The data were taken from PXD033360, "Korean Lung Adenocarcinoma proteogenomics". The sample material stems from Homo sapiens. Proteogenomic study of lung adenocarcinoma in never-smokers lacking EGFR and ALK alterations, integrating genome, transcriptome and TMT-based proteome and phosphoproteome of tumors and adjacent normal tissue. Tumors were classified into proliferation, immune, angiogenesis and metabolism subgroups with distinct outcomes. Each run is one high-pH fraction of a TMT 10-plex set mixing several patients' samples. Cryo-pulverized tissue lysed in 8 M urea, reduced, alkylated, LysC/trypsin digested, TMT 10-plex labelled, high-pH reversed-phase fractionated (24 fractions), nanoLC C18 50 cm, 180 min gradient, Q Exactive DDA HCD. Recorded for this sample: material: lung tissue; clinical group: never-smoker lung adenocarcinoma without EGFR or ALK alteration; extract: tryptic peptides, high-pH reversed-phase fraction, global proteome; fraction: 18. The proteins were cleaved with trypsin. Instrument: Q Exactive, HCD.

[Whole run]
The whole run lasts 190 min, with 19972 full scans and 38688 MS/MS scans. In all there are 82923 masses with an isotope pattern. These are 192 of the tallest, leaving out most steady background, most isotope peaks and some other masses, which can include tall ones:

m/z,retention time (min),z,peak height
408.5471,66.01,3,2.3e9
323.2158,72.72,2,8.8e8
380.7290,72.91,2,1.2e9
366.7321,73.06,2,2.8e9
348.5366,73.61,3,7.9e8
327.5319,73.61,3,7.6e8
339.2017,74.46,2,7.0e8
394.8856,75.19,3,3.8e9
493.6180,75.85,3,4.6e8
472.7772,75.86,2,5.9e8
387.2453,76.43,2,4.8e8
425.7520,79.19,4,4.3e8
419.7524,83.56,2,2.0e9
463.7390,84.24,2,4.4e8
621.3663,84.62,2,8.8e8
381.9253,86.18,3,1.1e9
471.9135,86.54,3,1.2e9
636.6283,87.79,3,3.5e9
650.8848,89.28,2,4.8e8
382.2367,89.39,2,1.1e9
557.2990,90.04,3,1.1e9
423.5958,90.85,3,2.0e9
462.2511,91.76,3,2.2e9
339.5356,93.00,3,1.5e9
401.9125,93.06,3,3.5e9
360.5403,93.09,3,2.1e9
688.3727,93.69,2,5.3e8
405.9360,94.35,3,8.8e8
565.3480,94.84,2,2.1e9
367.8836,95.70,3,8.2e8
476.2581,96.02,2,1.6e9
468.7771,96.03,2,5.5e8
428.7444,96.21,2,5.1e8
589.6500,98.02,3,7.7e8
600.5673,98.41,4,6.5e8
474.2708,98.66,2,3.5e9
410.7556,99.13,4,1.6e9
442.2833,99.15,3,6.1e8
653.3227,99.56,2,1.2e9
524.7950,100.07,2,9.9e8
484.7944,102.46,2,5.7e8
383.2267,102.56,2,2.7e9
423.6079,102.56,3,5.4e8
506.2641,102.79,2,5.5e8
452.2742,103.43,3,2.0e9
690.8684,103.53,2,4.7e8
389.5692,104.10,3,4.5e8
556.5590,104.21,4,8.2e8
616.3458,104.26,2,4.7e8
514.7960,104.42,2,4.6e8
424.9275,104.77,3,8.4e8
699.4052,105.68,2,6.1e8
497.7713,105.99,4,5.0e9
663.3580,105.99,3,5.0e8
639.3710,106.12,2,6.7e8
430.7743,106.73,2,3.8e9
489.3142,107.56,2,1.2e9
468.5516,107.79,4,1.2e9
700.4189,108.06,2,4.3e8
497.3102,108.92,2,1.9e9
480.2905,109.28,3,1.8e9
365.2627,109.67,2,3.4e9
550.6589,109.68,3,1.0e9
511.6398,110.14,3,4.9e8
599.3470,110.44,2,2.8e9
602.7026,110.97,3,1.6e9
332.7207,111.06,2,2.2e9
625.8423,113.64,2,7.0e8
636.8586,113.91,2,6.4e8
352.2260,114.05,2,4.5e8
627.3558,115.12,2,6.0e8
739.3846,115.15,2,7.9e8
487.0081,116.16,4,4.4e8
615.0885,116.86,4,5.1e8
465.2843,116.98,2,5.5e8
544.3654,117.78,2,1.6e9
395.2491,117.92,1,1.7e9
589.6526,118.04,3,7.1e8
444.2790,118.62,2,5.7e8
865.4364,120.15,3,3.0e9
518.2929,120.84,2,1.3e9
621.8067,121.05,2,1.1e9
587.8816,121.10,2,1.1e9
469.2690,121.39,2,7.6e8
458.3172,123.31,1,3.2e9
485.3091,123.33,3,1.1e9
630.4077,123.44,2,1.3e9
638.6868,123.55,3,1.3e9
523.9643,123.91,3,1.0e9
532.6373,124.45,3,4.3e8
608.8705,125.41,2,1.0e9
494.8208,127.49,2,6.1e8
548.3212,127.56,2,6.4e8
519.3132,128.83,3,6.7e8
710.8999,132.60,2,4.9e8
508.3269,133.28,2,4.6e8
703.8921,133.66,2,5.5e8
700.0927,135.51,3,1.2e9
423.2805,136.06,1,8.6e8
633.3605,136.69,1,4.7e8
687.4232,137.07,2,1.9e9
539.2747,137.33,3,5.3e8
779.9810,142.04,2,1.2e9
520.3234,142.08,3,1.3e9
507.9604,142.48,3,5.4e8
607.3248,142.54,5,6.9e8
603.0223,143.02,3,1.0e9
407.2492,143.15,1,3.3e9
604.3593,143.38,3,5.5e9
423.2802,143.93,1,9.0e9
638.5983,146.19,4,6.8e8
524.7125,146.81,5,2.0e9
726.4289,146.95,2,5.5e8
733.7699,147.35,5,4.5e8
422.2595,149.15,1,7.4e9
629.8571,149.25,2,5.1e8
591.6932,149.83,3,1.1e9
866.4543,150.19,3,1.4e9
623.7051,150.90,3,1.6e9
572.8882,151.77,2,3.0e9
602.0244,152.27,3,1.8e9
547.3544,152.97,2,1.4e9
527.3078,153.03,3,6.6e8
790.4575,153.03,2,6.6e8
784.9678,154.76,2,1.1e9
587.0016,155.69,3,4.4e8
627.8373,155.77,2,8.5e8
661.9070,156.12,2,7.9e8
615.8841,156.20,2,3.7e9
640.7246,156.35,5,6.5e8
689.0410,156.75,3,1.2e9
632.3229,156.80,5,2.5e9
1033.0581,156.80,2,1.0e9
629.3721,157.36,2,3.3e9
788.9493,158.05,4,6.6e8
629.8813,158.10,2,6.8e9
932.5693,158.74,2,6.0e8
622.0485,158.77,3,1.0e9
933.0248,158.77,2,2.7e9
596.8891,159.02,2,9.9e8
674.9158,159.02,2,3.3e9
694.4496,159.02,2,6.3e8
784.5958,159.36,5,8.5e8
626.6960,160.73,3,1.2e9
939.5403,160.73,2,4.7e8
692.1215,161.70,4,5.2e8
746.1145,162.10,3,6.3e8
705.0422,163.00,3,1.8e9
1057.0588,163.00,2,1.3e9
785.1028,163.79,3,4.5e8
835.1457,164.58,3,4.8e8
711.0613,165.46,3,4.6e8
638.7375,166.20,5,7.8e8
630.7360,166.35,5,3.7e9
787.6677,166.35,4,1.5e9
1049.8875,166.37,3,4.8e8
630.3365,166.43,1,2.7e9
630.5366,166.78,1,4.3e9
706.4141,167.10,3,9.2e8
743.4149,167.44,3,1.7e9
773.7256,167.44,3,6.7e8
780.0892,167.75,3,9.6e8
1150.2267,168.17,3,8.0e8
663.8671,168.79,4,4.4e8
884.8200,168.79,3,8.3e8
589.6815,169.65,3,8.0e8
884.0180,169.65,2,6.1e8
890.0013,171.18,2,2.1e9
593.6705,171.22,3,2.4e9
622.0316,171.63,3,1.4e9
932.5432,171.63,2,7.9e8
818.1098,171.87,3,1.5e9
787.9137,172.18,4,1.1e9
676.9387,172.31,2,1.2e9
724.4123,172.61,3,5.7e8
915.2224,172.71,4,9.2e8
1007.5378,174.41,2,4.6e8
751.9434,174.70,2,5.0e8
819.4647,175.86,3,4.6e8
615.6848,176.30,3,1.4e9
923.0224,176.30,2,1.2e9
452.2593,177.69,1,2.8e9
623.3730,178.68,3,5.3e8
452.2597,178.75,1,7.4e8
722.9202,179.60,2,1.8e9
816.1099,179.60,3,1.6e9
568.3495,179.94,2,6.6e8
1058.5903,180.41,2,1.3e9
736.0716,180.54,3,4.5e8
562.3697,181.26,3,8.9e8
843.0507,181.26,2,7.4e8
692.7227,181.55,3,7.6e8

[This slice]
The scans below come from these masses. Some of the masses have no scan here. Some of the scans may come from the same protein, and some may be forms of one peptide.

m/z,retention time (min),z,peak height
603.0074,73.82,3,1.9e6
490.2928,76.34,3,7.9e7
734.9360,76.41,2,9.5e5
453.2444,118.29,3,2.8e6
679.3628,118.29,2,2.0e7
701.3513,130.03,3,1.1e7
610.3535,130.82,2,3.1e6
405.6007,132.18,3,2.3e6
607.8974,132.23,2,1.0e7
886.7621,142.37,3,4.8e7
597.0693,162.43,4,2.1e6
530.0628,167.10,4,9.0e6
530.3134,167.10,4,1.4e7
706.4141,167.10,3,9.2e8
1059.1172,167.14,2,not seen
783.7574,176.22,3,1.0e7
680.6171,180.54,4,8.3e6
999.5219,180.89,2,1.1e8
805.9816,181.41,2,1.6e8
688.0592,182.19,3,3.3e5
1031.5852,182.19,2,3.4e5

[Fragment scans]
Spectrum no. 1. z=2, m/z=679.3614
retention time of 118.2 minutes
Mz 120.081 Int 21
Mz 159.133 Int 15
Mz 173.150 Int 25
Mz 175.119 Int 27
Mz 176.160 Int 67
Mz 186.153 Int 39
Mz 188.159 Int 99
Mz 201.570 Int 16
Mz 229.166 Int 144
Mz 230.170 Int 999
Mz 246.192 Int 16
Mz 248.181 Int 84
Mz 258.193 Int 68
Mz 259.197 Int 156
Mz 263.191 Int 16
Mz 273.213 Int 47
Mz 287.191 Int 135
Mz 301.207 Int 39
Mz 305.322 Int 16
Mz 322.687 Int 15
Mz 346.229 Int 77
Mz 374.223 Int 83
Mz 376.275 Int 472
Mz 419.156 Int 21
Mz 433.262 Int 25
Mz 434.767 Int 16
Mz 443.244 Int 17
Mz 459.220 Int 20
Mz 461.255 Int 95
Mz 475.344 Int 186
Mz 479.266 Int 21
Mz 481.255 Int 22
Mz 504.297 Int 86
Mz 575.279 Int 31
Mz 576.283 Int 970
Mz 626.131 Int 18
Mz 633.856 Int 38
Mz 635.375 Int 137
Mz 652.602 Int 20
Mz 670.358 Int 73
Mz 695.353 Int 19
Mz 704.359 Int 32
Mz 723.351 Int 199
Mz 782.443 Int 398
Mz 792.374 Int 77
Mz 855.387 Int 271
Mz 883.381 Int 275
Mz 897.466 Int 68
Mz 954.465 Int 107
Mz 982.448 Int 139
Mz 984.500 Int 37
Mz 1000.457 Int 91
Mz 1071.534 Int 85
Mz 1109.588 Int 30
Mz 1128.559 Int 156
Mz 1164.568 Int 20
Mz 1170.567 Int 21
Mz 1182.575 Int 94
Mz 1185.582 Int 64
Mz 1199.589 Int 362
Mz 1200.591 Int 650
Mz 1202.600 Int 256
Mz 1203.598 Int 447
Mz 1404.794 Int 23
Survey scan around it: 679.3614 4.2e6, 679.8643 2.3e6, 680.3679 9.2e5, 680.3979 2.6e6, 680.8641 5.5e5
Sequence: (tmt)-GSSDFC(cam)VK(tmt) (very high)
Source protein: Adenosylhomocysteinase 3 (AHCYL2, Q96HN2)
Peak annotations: {"cleaved tag": 230.170, "b4": 576.283, "y1": 376.275, "y4": 782.443, "b6": 883.381, "a6": 855.387, "b5": 723.351, "y2": 475.344, "a1": 259.197, "b7": 982.448, "y3": 635.375, "b1": 287.191, "b3": 461.255, "y7": 1071.534, "b2": 374.223, "a2": 346.229, "p-H2O 2+": 670.358, "y5": 897.466, "y6": 984.500, "a3": 433.262, "imm. F": 120.081, "a5": 695.353, "b3-H2O": 443.244}

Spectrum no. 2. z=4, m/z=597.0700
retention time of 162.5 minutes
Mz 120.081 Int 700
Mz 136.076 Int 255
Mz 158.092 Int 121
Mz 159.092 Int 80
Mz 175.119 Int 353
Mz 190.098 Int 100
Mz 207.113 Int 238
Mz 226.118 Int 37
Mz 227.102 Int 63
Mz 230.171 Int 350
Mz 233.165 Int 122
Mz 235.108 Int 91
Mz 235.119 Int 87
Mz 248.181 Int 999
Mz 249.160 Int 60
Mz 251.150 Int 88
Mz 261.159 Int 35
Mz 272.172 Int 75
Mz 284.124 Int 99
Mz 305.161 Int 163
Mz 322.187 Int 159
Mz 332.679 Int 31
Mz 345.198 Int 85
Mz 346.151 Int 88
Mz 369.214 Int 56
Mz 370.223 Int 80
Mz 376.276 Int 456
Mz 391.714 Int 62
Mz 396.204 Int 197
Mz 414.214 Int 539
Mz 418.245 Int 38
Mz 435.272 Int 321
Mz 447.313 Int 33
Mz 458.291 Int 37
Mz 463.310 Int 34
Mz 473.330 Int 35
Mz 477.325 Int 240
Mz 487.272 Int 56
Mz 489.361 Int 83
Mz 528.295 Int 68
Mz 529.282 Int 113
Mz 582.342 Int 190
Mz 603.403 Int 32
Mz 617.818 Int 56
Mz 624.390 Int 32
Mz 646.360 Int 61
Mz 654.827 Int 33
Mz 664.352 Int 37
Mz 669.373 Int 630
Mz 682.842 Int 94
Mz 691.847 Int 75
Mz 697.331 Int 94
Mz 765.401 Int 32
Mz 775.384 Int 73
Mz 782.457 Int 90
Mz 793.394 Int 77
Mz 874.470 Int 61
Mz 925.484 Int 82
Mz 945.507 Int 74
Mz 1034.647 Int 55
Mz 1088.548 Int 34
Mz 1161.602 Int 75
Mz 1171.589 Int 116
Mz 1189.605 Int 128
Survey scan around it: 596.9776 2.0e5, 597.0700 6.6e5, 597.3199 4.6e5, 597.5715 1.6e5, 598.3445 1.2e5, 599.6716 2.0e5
Sequence: (tmt)-YLHPEGLPSDYTISFLFR as its M+1 isotope (high)
Source protein: Collagen alpha-1(XIV) chain (COL14A1, Q05707)
Peak annotations: {"imm. F": 120.081, "y5": 669.373, "y1": 175.119, "cleaved tag": 230.171, "y3": 435.272, "imm. Y": 136.076, "y4": 582.342, "y2-NH3": 305.161, "y2": 322.187, "y1-NH3": 158.092, "PEG internal": 284.124, "y6": 782.457, "y9": 1161.602, "y3-NH3": 418.245}

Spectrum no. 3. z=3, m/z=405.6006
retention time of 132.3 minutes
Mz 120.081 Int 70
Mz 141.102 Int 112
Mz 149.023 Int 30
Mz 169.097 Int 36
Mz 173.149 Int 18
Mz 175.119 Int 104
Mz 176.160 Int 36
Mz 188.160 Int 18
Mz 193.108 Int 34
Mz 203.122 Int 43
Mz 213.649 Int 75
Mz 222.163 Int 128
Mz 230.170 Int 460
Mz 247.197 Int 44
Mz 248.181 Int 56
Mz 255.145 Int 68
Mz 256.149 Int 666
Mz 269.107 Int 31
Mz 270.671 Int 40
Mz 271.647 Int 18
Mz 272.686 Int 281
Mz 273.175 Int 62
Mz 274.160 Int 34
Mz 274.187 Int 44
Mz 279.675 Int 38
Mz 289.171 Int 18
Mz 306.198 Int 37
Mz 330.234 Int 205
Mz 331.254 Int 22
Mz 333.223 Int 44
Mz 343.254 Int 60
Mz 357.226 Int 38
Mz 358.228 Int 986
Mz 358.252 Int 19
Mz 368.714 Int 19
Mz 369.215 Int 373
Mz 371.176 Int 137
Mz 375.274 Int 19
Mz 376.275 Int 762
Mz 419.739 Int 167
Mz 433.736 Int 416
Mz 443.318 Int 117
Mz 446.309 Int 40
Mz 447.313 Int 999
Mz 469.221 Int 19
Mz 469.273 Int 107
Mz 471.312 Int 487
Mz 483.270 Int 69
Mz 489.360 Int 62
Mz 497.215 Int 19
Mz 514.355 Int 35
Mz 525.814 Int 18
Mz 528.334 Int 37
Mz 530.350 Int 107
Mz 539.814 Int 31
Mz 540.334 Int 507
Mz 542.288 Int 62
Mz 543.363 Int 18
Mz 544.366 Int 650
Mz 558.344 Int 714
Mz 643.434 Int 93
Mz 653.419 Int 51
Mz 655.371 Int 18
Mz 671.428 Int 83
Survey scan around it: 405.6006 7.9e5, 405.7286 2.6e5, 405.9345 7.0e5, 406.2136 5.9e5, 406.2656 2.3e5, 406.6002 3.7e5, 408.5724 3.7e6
Sequence: (tmt)-QISLPAK(tmt) (very high)
Source protein: Mitochondrial glutamate carrier 1 (SLC25A22, Q9H936)
Peak annotations: {"y2": 447.313, "b1": 358.228, "y1": 376.275, "b3": 558.344, "y3": 544.366, "b3-H2O": 540.334, "b2": 471.312, "cleaved tag": 230.170, "SLPA internal": 369.215, "y3 2+": 272.686, "a1": 330.234, "a2": 443.318, "PA-CO internal": 141.102, "a3": 530.350, "a4": 643.434, "b4": 671.428, "b4-H2O": 653.419, "PA internal": 169.097}

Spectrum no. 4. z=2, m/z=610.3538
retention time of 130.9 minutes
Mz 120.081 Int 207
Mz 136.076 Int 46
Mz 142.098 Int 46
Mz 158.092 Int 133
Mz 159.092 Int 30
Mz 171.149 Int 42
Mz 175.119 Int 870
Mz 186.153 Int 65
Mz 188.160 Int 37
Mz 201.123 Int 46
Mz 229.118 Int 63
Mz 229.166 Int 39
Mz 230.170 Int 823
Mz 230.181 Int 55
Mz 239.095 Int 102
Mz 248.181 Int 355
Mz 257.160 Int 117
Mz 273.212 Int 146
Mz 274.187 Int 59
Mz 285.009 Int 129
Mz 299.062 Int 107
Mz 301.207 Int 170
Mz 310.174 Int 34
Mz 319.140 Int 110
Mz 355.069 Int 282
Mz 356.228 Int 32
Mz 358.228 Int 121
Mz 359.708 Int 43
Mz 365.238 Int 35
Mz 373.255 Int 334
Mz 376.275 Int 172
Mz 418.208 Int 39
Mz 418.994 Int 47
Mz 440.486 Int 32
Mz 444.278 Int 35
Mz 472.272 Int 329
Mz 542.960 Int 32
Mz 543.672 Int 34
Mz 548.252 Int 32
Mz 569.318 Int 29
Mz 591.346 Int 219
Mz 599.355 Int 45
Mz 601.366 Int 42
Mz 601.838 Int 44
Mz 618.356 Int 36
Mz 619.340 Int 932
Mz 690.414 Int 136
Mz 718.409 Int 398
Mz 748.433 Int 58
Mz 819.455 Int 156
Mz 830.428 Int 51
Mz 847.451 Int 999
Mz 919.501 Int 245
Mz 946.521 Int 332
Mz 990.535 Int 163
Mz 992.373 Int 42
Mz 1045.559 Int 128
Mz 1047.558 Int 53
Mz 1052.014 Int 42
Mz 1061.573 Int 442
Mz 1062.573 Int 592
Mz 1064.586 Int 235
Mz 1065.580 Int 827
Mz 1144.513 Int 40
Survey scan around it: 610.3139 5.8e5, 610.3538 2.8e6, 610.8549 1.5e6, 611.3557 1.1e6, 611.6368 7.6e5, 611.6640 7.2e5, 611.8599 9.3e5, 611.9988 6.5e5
Sequence: (tmt)-AGNFVEVVR (very high)
Source protein: DnaJ homolog subfamily B member 11 (DNAJB11, Q9UBS4)
Peak annotations: {"b6": 847.451, "b4": 619.340, "y1": 175.119, "cleaved tag": 230.170, "b5": 718.409, "y3": 373.255, "b7": 946.521, "b3": 472.272, "y8": 919.501, "a4": 591.346, "imm. F": 120.081, "b1": 301.207, "a6": 819.455, "a1": 273.212, "a5": 690.414, "y1-NH3": 158.092, "b2": 358.228, "y2-NH3": 257.160, "GNF internal": 319.140, "VE internal": 229.118, "y2": 274.187, "y6": 748.433, "b6-NH3": 830.428, "VE-CO internal": 201.123, "p-NH3 2+": 601.838, "y5": 601.366, "GNFV internal": 418.208, "a3": 444.278, "y3-NH3": 356.228}

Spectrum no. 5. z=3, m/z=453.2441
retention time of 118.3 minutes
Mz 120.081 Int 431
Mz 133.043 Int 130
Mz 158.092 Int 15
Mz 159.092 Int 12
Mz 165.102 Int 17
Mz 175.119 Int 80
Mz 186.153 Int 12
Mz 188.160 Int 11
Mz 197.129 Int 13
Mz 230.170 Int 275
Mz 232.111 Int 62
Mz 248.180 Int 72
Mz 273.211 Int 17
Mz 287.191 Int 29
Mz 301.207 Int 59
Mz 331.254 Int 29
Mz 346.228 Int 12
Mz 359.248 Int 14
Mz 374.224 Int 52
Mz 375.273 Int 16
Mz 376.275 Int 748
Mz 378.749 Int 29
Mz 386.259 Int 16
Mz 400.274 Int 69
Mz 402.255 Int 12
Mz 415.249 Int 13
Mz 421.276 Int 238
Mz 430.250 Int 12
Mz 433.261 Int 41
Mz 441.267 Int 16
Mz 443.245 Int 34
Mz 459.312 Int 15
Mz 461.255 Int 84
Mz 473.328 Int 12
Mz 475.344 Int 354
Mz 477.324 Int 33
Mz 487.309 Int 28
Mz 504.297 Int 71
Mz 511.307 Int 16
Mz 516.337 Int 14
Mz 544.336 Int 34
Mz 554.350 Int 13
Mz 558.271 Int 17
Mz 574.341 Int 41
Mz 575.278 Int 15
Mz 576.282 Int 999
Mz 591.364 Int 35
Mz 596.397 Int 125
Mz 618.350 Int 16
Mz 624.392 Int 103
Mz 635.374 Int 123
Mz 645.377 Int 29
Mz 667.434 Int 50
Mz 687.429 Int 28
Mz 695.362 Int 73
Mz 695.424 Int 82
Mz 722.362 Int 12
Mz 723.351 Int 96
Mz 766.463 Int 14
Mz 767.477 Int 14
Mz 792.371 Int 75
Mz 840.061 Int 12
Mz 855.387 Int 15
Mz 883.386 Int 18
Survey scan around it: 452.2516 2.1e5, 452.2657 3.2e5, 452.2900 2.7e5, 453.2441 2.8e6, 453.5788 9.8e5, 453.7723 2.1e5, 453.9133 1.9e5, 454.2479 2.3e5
Same neutral mass as scan 1, at another charge and at about the same time. Recurring here: scan 1's b2, b3, b4, b5, b6, y1, y2 and y3.
Sequence: (tmt)-GSSDFC(cam)VK(tmt) (very high)
Source protein: Adenosylhomocysteinase 3 (AHCYL2, Q96HN2)
Peak annotations: {"b4": 576.282, "y1": 376.275, "imm. F": 120.081, "y2": 475.344, "cleaved tag": 230.170, "imm. C(cam)": 133.043, "y3": 635.374, "b5": 723.351, "b3": 461.255, "b2": 374.224, "a3": 433.261, "b3-H2O": 443.245, "b1": 287.191, "b6": 883.386, "b4-H2O": 558.271, "y3-NH3": 618.350, "a6": 855.387, "y1-NH3": 359.248, "a2": 346.228}

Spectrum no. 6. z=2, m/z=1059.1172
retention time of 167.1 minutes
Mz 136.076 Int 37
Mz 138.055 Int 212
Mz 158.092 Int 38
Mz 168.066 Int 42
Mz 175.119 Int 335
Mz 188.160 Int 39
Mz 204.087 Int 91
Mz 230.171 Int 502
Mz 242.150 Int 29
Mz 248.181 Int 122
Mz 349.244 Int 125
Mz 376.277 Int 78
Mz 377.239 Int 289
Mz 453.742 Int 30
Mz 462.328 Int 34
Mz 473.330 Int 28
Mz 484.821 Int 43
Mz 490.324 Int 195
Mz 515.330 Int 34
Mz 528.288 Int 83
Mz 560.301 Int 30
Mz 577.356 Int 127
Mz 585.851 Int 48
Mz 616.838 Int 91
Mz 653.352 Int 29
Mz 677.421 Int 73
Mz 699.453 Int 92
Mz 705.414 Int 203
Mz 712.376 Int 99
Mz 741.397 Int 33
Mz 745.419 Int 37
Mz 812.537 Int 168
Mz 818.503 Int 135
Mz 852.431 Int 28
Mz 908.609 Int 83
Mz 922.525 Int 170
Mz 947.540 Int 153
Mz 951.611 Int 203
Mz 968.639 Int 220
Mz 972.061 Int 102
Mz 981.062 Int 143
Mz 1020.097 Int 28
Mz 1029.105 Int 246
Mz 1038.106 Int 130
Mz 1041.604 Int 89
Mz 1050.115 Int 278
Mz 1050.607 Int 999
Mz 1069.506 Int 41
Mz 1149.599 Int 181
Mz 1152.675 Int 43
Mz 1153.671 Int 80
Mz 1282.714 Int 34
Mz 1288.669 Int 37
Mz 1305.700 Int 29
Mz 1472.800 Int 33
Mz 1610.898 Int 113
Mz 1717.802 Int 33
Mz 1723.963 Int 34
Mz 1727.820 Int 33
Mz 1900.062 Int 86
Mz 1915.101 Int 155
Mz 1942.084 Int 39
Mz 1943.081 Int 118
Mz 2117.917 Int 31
Sequence: (tmt)-FLSQIESDRLALLQVR (very high)
Source protein: Hexokinase-1 (HK1, P19367) (or a close relative)
Peak annotations: {"p-NH3 2+": 1050.607, "cleaved tag": 230.171, "y1": 175.119, "b1": 377.239, "p-H2O 2+": 1050.115, "y8": 968.639, "y8-NH3": 951.611, "b4": 705.414, "b2": 490.324, "b8": 1149.599, "b14 2+": 922.525, "y7": 812.537, "b6": 947.540, "b5": 818.503, "b3": 577.356, "a1": 349.244, "y14-NH3": 1610.898, "b15 2+": 972.061, "y6": 699.453, "y10-NH3": 1153.671, "a4": 677.421, "y10 2+": 585.851, "y8 2+": 484.821, "y1-NH3": 158.092, "b9-NH3": 1288.669, "b11 2+": 745.419, "y15-NH3": 1723.963, "y11-NH3": 1282.714, "y4": 515.330, "a2": 462.328, "b11-NH3": 1472.800, "b9": 1305.700, "b9 2+": 653.352, "QI internal": 242.150}

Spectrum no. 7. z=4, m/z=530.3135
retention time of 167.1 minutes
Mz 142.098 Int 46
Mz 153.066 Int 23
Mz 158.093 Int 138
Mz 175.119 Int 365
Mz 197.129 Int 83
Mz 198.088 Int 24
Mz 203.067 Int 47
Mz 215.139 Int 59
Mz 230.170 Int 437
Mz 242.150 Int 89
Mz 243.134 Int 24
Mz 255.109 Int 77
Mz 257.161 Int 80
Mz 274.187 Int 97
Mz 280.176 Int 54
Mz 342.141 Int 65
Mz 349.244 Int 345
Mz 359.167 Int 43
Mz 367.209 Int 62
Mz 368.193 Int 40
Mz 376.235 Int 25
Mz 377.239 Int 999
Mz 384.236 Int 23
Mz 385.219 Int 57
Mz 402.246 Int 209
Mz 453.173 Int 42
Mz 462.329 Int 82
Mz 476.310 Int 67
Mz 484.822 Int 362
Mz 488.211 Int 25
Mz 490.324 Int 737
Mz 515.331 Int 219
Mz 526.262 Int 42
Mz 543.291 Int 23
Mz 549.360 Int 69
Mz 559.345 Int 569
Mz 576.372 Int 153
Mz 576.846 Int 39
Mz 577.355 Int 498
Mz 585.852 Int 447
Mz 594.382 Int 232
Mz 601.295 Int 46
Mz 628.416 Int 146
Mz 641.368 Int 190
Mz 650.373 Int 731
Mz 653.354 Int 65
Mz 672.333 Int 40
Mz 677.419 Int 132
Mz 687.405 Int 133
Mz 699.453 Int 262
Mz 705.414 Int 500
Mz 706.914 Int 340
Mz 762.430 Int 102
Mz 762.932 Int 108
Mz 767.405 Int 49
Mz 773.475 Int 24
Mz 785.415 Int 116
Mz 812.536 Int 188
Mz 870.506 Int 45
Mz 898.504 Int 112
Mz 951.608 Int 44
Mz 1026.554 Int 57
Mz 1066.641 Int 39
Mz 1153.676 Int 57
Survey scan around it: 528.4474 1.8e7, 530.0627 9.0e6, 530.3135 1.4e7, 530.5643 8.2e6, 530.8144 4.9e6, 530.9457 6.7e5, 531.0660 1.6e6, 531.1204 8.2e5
Sequence: (tmt)-FLSQIESDRLALLQVR as its M+1 isotope (very high)
Source protein: Hexokinase-1 (HK1, P19367) (or a close relative)
Peak annotations: {"b1": 377.239, "b2": 490.324, "y11 2+": 650.373, "b3-H2O": 559.345, "b4": 705.414, "b3": 577.355, "y10 2+": 585.852, "cleaved tag": 230.170, "y1": 175.119, "y8 2+": 484.822, "a1": 349.244, "y12 2+": 706.914, "y6": 699.453, "y4": 515.331, "y3": 402.246, "y11-H2O 2+": 641.368, "y7": 812.536, "y5": 628.416, "y1-NH3": 158.093, "b4-H2O": 687.405, "a4": 677.419, "y13-NH3 2+ 13C": 762.932, "y13-NH3 2+": 762.430, "y2": 274.187, "QI internal": 242.150, "a2": 462.329, "y2-NH3": 257.161, "a3": 549.360, "y8-NH3 2+": 476.310, "b9 2+": 653.354, "IE-CO internal": 215.139, "y3-NH3": 385.219, "y10-NH3": 1153.676, "SD internal": 203.067, "y8-NH3": 951.608, "SDR internal": 359.167, "y9-NH3": 1066.641, "y10-H2O 2+": 576.846, "ESDR internal": 488.211, "IE internal": 243.134, "y3-H2O": 384.236}

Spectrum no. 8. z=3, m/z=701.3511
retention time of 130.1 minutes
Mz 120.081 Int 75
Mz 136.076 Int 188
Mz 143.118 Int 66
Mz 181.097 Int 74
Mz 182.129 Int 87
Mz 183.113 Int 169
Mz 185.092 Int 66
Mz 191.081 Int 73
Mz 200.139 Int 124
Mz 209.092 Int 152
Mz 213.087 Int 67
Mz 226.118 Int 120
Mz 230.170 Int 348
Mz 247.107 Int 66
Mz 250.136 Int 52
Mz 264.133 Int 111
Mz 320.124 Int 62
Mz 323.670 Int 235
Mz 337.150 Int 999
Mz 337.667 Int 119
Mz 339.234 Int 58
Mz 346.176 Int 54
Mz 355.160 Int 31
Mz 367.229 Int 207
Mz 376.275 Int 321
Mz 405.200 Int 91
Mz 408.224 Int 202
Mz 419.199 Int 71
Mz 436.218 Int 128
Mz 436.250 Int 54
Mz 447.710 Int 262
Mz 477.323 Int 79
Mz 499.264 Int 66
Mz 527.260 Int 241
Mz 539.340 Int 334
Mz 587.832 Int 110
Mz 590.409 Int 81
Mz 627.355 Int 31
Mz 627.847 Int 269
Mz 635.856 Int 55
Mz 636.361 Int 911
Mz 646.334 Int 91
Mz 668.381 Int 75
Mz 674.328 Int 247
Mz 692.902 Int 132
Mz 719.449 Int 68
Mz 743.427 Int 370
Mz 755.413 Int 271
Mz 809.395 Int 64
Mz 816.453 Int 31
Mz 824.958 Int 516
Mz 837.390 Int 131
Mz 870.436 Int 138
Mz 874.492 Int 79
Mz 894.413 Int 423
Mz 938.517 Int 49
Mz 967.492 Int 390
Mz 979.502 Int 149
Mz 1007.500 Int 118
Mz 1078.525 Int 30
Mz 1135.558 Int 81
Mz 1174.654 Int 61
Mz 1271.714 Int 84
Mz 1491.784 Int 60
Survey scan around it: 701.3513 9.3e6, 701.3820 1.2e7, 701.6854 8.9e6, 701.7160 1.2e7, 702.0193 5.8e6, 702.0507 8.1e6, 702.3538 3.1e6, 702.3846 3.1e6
Sequence: (tmt)-HC(cam)FYGLQPDSEYK(tmt) (very high)
Source protein: Collagen alpha-1(XIV) chain (COL14A1, Q05707)
Peak annotations: {"b5": 894.413, "y6": 967.492, "cleaved tag": 230.170, "y2": 539.340, "y1": 376.275, "y4": 755.413, "b5 2+": 447.710, "b3": 674.328, "b2": 527.260, "b1": 367.229, "imm. Y": 136.076, "a6": 979.502, "y5": 870.436, "b4": 837.390, "b3 2+": 337.667, "b6": 1007.500, "b2 2+": 264.133, "a3": 646.334, "b7": 1135.558, "imm. F": 120.081, "y3": 668.381, "b4 2+": 419.199, "a2": 499.264, "a4": 809.395, "a1": 339.234, "y7-NH3": 1078.525}

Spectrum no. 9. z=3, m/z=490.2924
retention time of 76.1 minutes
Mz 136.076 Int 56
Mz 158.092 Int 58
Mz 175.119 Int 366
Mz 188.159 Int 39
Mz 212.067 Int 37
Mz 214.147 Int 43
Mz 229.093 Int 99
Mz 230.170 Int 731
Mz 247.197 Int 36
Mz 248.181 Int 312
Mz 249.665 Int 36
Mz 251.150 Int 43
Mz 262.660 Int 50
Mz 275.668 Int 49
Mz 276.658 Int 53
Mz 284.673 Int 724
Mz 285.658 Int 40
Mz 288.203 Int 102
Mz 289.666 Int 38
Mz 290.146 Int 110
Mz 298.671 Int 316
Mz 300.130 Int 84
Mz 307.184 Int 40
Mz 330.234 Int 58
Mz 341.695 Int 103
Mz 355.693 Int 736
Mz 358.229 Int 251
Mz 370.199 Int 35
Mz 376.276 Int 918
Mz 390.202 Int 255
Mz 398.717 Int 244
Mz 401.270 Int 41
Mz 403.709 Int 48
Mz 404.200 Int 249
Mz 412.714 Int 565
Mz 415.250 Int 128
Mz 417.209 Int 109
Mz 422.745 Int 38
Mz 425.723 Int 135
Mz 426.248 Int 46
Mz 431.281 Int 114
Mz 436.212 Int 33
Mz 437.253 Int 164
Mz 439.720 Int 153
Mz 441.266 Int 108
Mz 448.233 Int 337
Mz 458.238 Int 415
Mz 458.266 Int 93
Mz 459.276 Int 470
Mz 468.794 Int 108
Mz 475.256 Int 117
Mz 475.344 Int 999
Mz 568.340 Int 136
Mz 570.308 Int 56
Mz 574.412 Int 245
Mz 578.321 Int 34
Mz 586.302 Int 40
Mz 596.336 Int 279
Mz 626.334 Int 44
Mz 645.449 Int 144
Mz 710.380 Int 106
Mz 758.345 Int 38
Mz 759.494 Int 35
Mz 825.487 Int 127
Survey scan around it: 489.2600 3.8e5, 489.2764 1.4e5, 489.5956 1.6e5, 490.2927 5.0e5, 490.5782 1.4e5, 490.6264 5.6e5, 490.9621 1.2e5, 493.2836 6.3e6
Sequence: (tmt)-QTHNNAVVK(tmt) (very high)
Source protein: Hexokinase-1 (HK1, P19367)
Peak annotations: {"y2": 475.344, "y1": 376.276, "b4 2+": 355.693, "cleaved tag": 230.170, "b5 2+": 412.714, "b2": 459.276, "b6 2+": 448.233, "b3 2+": 298.671, "b3": 596.336, "b1": 358.229, "b5-NH3 2+": 404.200, "y3": 574.412, "b6-NH3 2+": 439.720, "y4": 645.449, "a3": 568.340, "a2": 431.281, "b2-H2O": 441.266, "b4": 710.380, "NN internal": 229.093, "NNA internal": 300.130, "a1": 330.234, "b5-H2O 2+": 403.709, "b3-H2O 2+": 289.666, "y5": 759.494, "b3-H2O": 578.321}

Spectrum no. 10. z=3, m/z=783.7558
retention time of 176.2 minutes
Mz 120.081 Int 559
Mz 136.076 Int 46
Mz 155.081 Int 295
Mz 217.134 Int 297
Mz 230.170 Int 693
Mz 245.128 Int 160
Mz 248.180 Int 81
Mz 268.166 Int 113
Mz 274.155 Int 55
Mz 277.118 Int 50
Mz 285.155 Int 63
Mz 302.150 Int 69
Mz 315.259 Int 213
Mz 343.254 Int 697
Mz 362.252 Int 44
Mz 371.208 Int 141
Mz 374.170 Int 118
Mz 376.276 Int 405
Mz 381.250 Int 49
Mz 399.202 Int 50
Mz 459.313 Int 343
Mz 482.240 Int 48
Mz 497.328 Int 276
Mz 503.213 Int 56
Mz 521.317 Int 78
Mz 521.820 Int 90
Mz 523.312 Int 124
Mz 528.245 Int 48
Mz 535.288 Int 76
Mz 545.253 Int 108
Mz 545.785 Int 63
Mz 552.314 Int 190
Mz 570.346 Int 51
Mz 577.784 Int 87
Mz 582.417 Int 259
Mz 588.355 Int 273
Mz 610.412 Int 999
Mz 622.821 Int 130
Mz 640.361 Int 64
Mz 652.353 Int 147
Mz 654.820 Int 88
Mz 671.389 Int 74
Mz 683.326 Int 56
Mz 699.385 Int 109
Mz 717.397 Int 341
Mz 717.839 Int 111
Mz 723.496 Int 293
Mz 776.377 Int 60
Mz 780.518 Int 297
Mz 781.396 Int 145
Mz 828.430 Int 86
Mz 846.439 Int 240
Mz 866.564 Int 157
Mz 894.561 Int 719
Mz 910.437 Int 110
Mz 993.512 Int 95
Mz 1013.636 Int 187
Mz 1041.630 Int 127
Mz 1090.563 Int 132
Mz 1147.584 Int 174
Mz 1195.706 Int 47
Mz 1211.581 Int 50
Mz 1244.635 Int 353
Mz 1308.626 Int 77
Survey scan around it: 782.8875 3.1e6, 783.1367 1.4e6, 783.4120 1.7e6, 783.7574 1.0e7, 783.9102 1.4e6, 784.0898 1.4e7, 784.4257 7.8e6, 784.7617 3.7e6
Sequence: (tmt)-LPGLLGNFPGPFEEEM(ox)K(tmt) (very high)
Source protein: Acid ceramidase (ASAH1, Q13510)
Peak annotations: {"b4": 610.412, "b7": 894.561, "b1": 343.254, "cleaved tag": 230.170, "imm. F": 120.081, "y1": 376.276, "y9-CH4SO": 1244.635, "y2-CH4SO": 459.313, "y4-CH4SO": 717.397, "FP-CO internal": 217.134, "b6": 780.518, "PG internal": 155.081, "b5": 723.496, "b3": 497.328, "y3-CH4SO": 588.355, "a4": 582.417, "y5-CH4SO": 846.439, "a1": 315.259, "PGLLGN internal": 552.314, "a8": 1013.636, "y8-CH4SO": 1147.584, "FP internal": 245.128, "a7": 866.564, "y3": 652.353, "y4": 781.396, "y7-CH4SO": 1090.563, "y9-CH4SO 2+": 622.821, "b8": 1041.630, "y2": 523.312, "PFE internal": 374.170, "PGL internal": 268.166, "y5": 910.437, "y6-CH4SO": 993.512, "y9 2+": 654.820, "y7 2+": 577.784, "y9": 1308.626, "FPG internal": 302.150, "LGN internal": 285.155, "y7-CH4SO 2+": 545.785, "y11-H2O 2+": 776.377, "PFEE internal": 503.213, "FPGP internal": 399.202, "FE internal": 277.118, "y8": 1211.581, "PGLL internal": 381.250, "PGPFE internal": 528.245, "b10": 1195.706}

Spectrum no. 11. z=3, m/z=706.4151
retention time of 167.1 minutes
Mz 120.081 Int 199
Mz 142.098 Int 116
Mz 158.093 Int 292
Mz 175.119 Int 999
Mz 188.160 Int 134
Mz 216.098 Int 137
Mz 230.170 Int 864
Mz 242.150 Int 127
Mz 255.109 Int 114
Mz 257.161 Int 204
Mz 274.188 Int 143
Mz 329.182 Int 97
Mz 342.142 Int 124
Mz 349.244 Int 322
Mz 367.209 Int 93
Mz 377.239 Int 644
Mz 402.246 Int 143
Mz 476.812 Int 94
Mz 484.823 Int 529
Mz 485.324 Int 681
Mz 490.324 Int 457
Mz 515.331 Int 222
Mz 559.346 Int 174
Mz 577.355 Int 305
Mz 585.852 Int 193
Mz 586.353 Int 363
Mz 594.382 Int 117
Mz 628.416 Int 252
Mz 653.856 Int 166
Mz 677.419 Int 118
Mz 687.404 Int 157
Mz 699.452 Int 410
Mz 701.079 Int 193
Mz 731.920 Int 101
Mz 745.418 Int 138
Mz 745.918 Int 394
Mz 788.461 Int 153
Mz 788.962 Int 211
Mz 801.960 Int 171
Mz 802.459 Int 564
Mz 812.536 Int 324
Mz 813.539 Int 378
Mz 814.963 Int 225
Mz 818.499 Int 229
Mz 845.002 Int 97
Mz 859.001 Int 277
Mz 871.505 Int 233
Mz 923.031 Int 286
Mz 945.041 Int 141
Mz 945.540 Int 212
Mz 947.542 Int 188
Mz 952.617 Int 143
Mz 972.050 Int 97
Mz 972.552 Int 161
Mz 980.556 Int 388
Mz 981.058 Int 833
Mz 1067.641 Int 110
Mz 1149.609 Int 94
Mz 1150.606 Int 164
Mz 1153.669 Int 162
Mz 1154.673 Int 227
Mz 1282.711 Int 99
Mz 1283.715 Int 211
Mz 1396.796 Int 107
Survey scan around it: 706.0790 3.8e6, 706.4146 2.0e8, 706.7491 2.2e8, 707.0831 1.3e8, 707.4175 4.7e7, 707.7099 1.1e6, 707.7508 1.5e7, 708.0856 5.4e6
Same neutral mass as scan 6, at another charge and at about the same time. The peaks in common include scan 6's b8, b11 2+, y1, y4, y6, y7, y8 2+ and y10 2+.
Sequence: (tmt)-FLSQIESDRLALLQVR (very high)
Source protein: Hexokinase-1 (HK1, P19367) (or a close relative)
Peak annotations: {"y1": 175.119, "cleaved tag": 230.170, "b1": 377.239, "y8 2+": 484.823, "b2": 490.324, "y6": 699.452, "y7": 812.536, "a1": 349.244, "b3": 577.355, "y1-NH3": 158.093, "y5": 628.416, "b5": 818.499, "y10-NH3 13C": 1154.673, "y4": 515.331, "y2-NH3": 257.161, "imm. F": 120.081, "y10 2+": 585.852, "b6": 947.542, "b3-H2O": 559.346, "b12 2+": 801.960, "y10-NH3": 1153.669, "b4-H2O": 687.404, "y3": 402.246, "y2": 274.188, "b11 2+": 745.418, "SQ internal": 216.098, "QI internal": 242.150, "y11-NH3": 1282.711, "LSQ internal": 329.182, "b8": 1149.609}

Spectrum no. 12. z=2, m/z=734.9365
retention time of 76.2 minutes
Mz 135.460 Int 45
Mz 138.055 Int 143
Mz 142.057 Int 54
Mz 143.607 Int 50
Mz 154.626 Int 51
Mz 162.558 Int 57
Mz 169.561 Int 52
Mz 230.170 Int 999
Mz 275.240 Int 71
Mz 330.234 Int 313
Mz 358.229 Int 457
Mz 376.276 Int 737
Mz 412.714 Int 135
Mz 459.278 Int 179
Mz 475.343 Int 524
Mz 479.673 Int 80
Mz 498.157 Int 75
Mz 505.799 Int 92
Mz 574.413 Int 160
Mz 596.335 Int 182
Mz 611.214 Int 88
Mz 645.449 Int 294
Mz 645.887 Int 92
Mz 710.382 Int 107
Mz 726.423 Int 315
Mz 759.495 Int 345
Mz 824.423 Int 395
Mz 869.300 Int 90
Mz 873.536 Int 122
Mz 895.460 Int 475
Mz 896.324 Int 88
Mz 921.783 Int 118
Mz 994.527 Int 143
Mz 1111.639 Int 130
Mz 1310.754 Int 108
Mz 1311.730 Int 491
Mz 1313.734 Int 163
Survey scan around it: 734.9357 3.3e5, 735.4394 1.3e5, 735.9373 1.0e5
Same neutral mass as scan 9, at another charge and at about the same time. Shared peaks include scan 9's b3, b4, b5 2+, y1, y2, y3, y4 and y5.
Sequence: (tmt)-QTHNNAVVK(tmt) (very high)
Source protein: Hexokinase-1 (HK1, P19367)
Peak annotations: {"cleaved tag": 230.170, "y1": 376.276, "y2": 475.343, "b6": 895.460, "b1": 358.229, "b5": 824.423, "y5": 759.495, "p-NH3 2+": 726.423, "a1": 330.234, "y4": 645.449, "b3": 596.335, "b2": 459.278, "y3": 574.413, "b7": 994.527, "b5 2+": 412.714, "y8": 1111.639, "y6": 873.536, "b4": 710.382, "y7 2+": 505.799}

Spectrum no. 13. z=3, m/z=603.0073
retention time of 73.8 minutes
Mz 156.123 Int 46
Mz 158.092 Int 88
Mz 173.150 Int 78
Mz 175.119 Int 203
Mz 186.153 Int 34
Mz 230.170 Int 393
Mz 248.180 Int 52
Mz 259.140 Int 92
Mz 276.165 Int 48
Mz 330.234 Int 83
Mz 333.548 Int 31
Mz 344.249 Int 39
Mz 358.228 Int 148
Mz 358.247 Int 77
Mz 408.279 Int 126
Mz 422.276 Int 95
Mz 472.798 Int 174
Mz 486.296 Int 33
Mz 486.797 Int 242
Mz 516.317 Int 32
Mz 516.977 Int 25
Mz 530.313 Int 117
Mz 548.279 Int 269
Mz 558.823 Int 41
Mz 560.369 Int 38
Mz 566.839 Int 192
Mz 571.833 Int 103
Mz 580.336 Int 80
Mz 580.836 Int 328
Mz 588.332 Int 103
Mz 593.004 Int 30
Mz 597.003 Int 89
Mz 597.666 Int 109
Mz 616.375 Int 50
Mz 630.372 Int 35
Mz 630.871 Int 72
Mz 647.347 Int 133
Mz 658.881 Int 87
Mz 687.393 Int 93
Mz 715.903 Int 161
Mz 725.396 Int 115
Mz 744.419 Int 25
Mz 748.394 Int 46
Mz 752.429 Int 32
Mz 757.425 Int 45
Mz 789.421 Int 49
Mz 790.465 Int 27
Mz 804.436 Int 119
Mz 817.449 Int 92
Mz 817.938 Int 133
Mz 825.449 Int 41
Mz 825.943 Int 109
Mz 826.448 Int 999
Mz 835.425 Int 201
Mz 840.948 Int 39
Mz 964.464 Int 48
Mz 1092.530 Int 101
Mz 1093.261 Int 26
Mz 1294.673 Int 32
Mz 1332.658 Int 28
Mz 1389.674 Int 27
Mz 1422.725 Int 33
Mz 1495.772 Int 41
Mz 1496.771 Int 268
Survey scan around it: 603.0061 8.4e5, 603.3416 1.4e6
Sequence: (tmt)-QK(tmt)QESTVGGGTTR (very high)
Source protein: Collagen alpha-1(XIV) chain (COL14A1, Q05707)
Peak annotations: {"cleaved tag": 230.170, "b6 2+": 580.836, "y6": 548.279, "b4 2+": 486.797, "y1": 175.119, "y9": 835.425, "b10 2+": 715.903, "b1": 358.228, "y7": 647.347, "b5 2+": 530.313, "y12 2+": 725.396, "b6-H2O 2+": 571.833, "y11": 1092.530, "b3 2+": 422.276, "b9 2+": 687.393, "y2-NH3": 259.140, "p-H2O 3+": 597.003, "y1-NH3": 158.092, "b8 2+": 658.881, "a1": 330.234, "b2 2+": 358.247, "y2": 276.165, "y10": 964.464, "y8": 748.394, "b11-H2O 2+": 757.425, "b7 2+": 630.372}

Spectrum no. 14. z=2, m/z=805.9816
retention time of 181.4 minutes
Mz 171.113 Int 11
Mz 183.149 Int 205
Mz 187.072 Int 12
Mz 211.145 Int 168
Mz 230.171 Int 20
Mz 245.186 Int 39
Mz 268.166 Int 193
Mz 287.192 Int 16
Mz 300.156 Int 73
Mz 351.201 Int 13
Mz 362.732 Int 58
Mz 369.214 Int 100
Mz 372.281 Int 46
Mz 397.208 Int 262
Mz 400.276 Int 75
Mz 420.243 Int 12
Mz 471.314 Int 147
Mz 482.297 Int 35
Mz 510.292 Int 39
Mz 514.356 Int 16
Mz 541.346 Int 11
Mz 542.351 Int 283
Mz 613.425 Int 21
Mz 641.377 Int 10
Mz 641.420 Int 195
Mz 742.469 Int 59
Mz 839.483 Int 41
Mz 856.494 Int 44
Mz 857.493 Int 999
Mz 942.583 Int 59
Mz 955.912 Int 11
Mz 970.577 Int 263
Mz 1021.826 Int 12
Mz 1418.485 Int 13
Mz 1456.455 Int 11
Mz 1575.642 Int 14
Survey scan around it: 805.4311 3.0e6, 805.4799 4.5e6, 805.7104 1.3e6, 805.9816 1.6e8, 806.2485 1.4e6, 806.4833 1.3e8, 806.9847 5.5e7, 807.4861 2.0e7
Sequence: (tmt)-GIAAVTDIPLGEII (very high)
Source protein: Acid ceramidase (ASAH1, Q13510)
Peak annotations: {"b7": 857.493, "b4": 542.351, "b8": 970.577, "PLGE internal": 397.208, "IP-CO internal": 183.149, "b5": 641.420, "PLG internal": 268.166, "IP internal": 211.145, "b3": 471.314, "b2": 400.276, "LGE internal": 300.156, "b6": 742.469, "a8": 942.583, "a2": 372.281, "b7-H2O": 839.483, "y2": 245.186, "PLGEI internal": 510.292, "a5": 613.425, "cleaved tag": 230.171, "a4": 514.356, "b1": 287.192, "GE internal": 187.072, "AV internal": 171.113}

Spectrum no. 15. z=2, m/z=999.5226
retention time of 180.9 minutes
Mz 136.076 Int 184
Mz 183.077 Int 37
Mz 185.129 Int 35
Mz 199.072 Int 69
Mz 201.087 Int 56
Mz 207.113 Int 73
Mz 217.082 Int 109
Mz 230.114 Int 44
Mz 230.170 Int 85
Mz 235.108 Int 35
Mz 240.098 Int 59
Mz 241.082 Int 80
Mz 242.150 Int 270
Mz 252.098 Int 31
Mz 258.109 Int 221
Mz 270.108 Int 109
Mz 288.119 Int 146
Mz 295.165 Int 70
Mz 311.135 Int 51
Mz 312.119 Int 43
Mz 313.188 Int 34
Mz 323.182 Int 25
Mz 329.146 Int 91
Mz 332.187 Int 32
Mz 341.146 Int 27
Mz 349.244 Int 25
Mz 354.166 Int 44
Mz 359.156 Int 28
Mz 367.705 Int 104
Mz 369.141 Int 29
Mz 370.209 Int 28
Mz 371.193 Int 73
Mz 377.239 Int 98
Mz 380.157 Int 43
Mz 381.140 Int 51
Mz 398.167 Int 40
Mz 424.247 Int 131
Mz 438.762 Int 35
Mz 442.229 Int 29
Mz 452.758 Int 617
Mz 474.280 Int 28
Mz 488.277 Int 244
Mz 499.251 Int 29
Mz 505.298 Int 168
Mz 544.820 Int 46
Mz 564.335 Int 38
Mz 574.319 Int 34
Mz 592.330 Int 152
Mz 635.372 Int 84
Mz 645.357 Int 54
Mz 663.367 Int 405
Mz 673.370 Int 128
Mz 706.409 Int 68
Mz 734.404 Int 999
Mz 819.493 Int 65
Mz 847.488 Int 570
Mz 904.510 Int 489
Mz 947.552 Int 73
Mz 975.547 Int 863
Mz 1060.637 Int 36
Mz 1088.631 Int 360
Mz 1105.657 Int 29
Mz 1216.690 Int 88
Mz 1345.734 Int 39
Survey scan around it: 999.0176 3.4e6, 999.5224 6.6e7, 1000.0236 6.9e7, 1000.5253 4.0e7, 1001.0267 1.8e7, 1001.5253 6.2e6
Sequence: (tmt)-FQSAAIGALQEASEAYL (very high)
Source protein: Histone H3.3 (H3-3A, P84243) (or a close relative)
Peak annotations: {"b5": 734.404, "b8": 975.547, "b6": 847.488, "b7": 904.510, "b4": 663.367, "b9": 1088.631, "LQ internal": 242.150, "QE internal": 258.109, "imm. Y": 136.076, "b2": 505.298, "b3": 592.330, "EAS internal": 288.119, "EAS-H2O internal": 270.108, "SE internal": 217.082, "b1": 377.239, "QEA internal": 329.146, "b10": 1216.690, "cleaved tag": 230.170, "a4": 635.372, "AY-CO internal": 207.113, "a8": 947.552, "LQE internal": 371.193, "y2": 295.165, "SE-H2O internal": 199.072, "a5": 706.409, "a6": 819.493, "QE-H2O internal": 240.098, "EA internal": 201.087, "b4-H2O": 645.357, "QEA-H2O internal": 311.135, "SAA internal": 230.114, "b11": 1345.734, "a3": 564.335, "EA-H2O internal": 183.077, "a9": 1060.637, "AI internal": 185.129, "AY internal": 235.108, "ALQ internal": 313.188, "b3-H2O": 574.319, "ALQE internal": 442.229, "GALQ internal": 370.209, "ASEA internal": 359.156, "a1": 349.244}

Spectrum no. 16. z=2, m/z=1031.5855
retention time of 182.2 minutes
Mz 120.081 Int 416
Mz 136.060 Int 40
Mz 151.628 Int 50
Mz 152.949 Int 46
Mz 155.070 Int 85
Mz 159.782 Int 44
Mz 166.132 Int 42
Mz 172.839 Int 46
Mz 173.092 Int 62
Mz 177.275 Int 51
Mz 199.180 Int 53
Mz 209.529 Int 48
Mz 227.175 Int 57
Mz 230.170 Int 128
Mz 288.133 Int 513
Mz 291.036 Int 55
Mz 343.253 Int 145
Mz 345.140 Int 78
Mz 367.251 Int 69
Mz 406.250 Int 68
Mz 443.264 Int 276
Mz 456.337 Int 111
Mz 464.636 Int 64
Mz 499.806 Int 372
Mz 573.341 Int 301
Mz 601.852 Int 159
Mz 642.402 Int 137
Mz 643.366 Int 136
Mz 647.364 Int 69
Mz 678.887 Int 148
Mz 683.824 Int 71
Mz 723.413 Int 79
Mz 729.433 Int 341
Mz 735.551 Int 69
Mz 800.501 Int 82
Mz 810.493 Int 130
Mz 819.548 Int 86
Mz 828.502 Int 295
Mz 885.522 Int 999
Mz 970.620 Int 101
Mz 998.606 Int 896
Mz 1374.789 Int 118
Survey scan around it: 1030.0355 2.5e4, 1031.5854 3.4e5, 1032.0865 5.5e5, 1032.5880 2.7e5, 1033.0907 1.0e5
Sequence: (tmt)-LLGESVGIFGTAVILATDG (high)
Source protein: Transmembrane protein 101 (TMEM101, Q96IK0)
Peak annotations: {"b7": 885.522, "b8": 998.606, "imm. F": 120.081, "b5": 729.433, "b6": 828.502, "b1": 343.253, "b4": 642.402, "b6-H2O": 810.493, "cleaved tag": 230.170, "b12": 1374.789, "b2": 456.337, "a6": 800.501, "y4-H2O": 345.140, "TA internal": 173.092, "IL internal": 227.175, "IL-CO internal": 199.180}

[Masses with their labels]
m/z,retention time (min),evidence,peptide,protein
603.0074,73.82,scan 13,(tmt)-QK(tmt)QESTVGGGTTR,COL14A1
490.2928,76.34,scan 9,(tmt)-QTHNNAVVK(tmt),HK1
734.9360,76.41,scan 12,(tmt)-QTHNNAVVK(tmt),HK1
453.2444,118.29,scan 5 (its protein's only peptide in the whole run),(tmt)-GSSDFC(cam)VK(tmt),AHCYL2 (rests on one peptide)
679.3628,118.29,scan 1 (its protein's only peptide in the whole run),(tmt)-GSSDFC(cam)VK(tmt),AHCYL2 (rests on one peptide)
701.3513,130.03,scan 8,(tmt)-HC(cam)FYGLQPDSEYK(tmt),COL14A1
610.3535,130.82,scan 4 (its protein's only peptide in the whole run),(tmt)-AGNFVEVVR,DNAJB11 (rests on one peptide)
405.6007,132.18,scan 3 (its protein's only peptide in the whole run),(tmt)-QISLPAK(tmt),SLC25A22 (rests on one peptide)
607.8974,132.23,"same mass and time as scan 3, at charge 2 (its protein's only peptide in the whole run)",(tmt)-QISLPAK(tmt),SLC25A22 (rests on one peptide)
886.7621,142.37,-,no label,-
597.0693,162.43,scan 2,(tmt)-YLHPEGLPSDYTISFLFR as its M+1 isotope,COL14A1
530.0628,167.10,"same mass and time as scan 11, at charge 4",(tmt)-FLSQIESDRLALLQVR,HK1 (or a close relative)
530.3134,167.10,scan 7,(tmt)-FLSQIESDRLALLQVR as its M+1 isotope,HK1 (or a close relative)
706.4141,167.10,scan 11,(tmt)-FLSQIESDRLALLQVR,HK1 (or a close relative)
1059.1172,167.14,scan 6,(tmt)-FLSQIESDRLALLQVR,HK1 (or a close relative)
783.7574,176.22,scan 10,(tmt)-LPGLLGNFPGPFEEEM(ox)K(tmt),ASAH1
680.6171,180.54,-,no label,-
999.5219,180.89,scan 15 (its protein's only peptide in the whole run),(tmt)-FQSAAIGALQEASEAYL,H3-3A (or a close relative) (rests on one peptide)
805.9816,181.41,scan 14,(tmt)-GIAAVTDIPLGEII,ASAH1
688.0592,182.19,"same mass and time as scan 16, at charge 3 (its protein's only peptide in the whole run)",(tmt)-LLGESVGIFGTAVILATDG,TMEM101 (rests on one peptide)
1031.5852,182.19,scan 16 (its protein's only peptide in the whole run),(tmt)-LLGESVGIFGTAVILATDG,TMEM101 (rests on one peptide)

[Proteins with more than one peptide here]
- Scans 2, 8 and 13: 3 peptides of Collagen alpha-1(XIV) chain (COL14A1, Q05707). These scans cover residues 959-984 and 1276-1293 of its 1796 residues.
- Scans 6, 7, 9, 11 and 12: 2 peptides of Hexokinase-1 (HK1, P19367). These scans cover residues 502-510 and 786-801 of its 917 residues. 1 of the peptides could also come from a close relative.
- Scans 10 and 14: 2 peptides of Acid ceramidase (ASAH1, Q13510). These scans cover residues 101-131 of its 395 residues.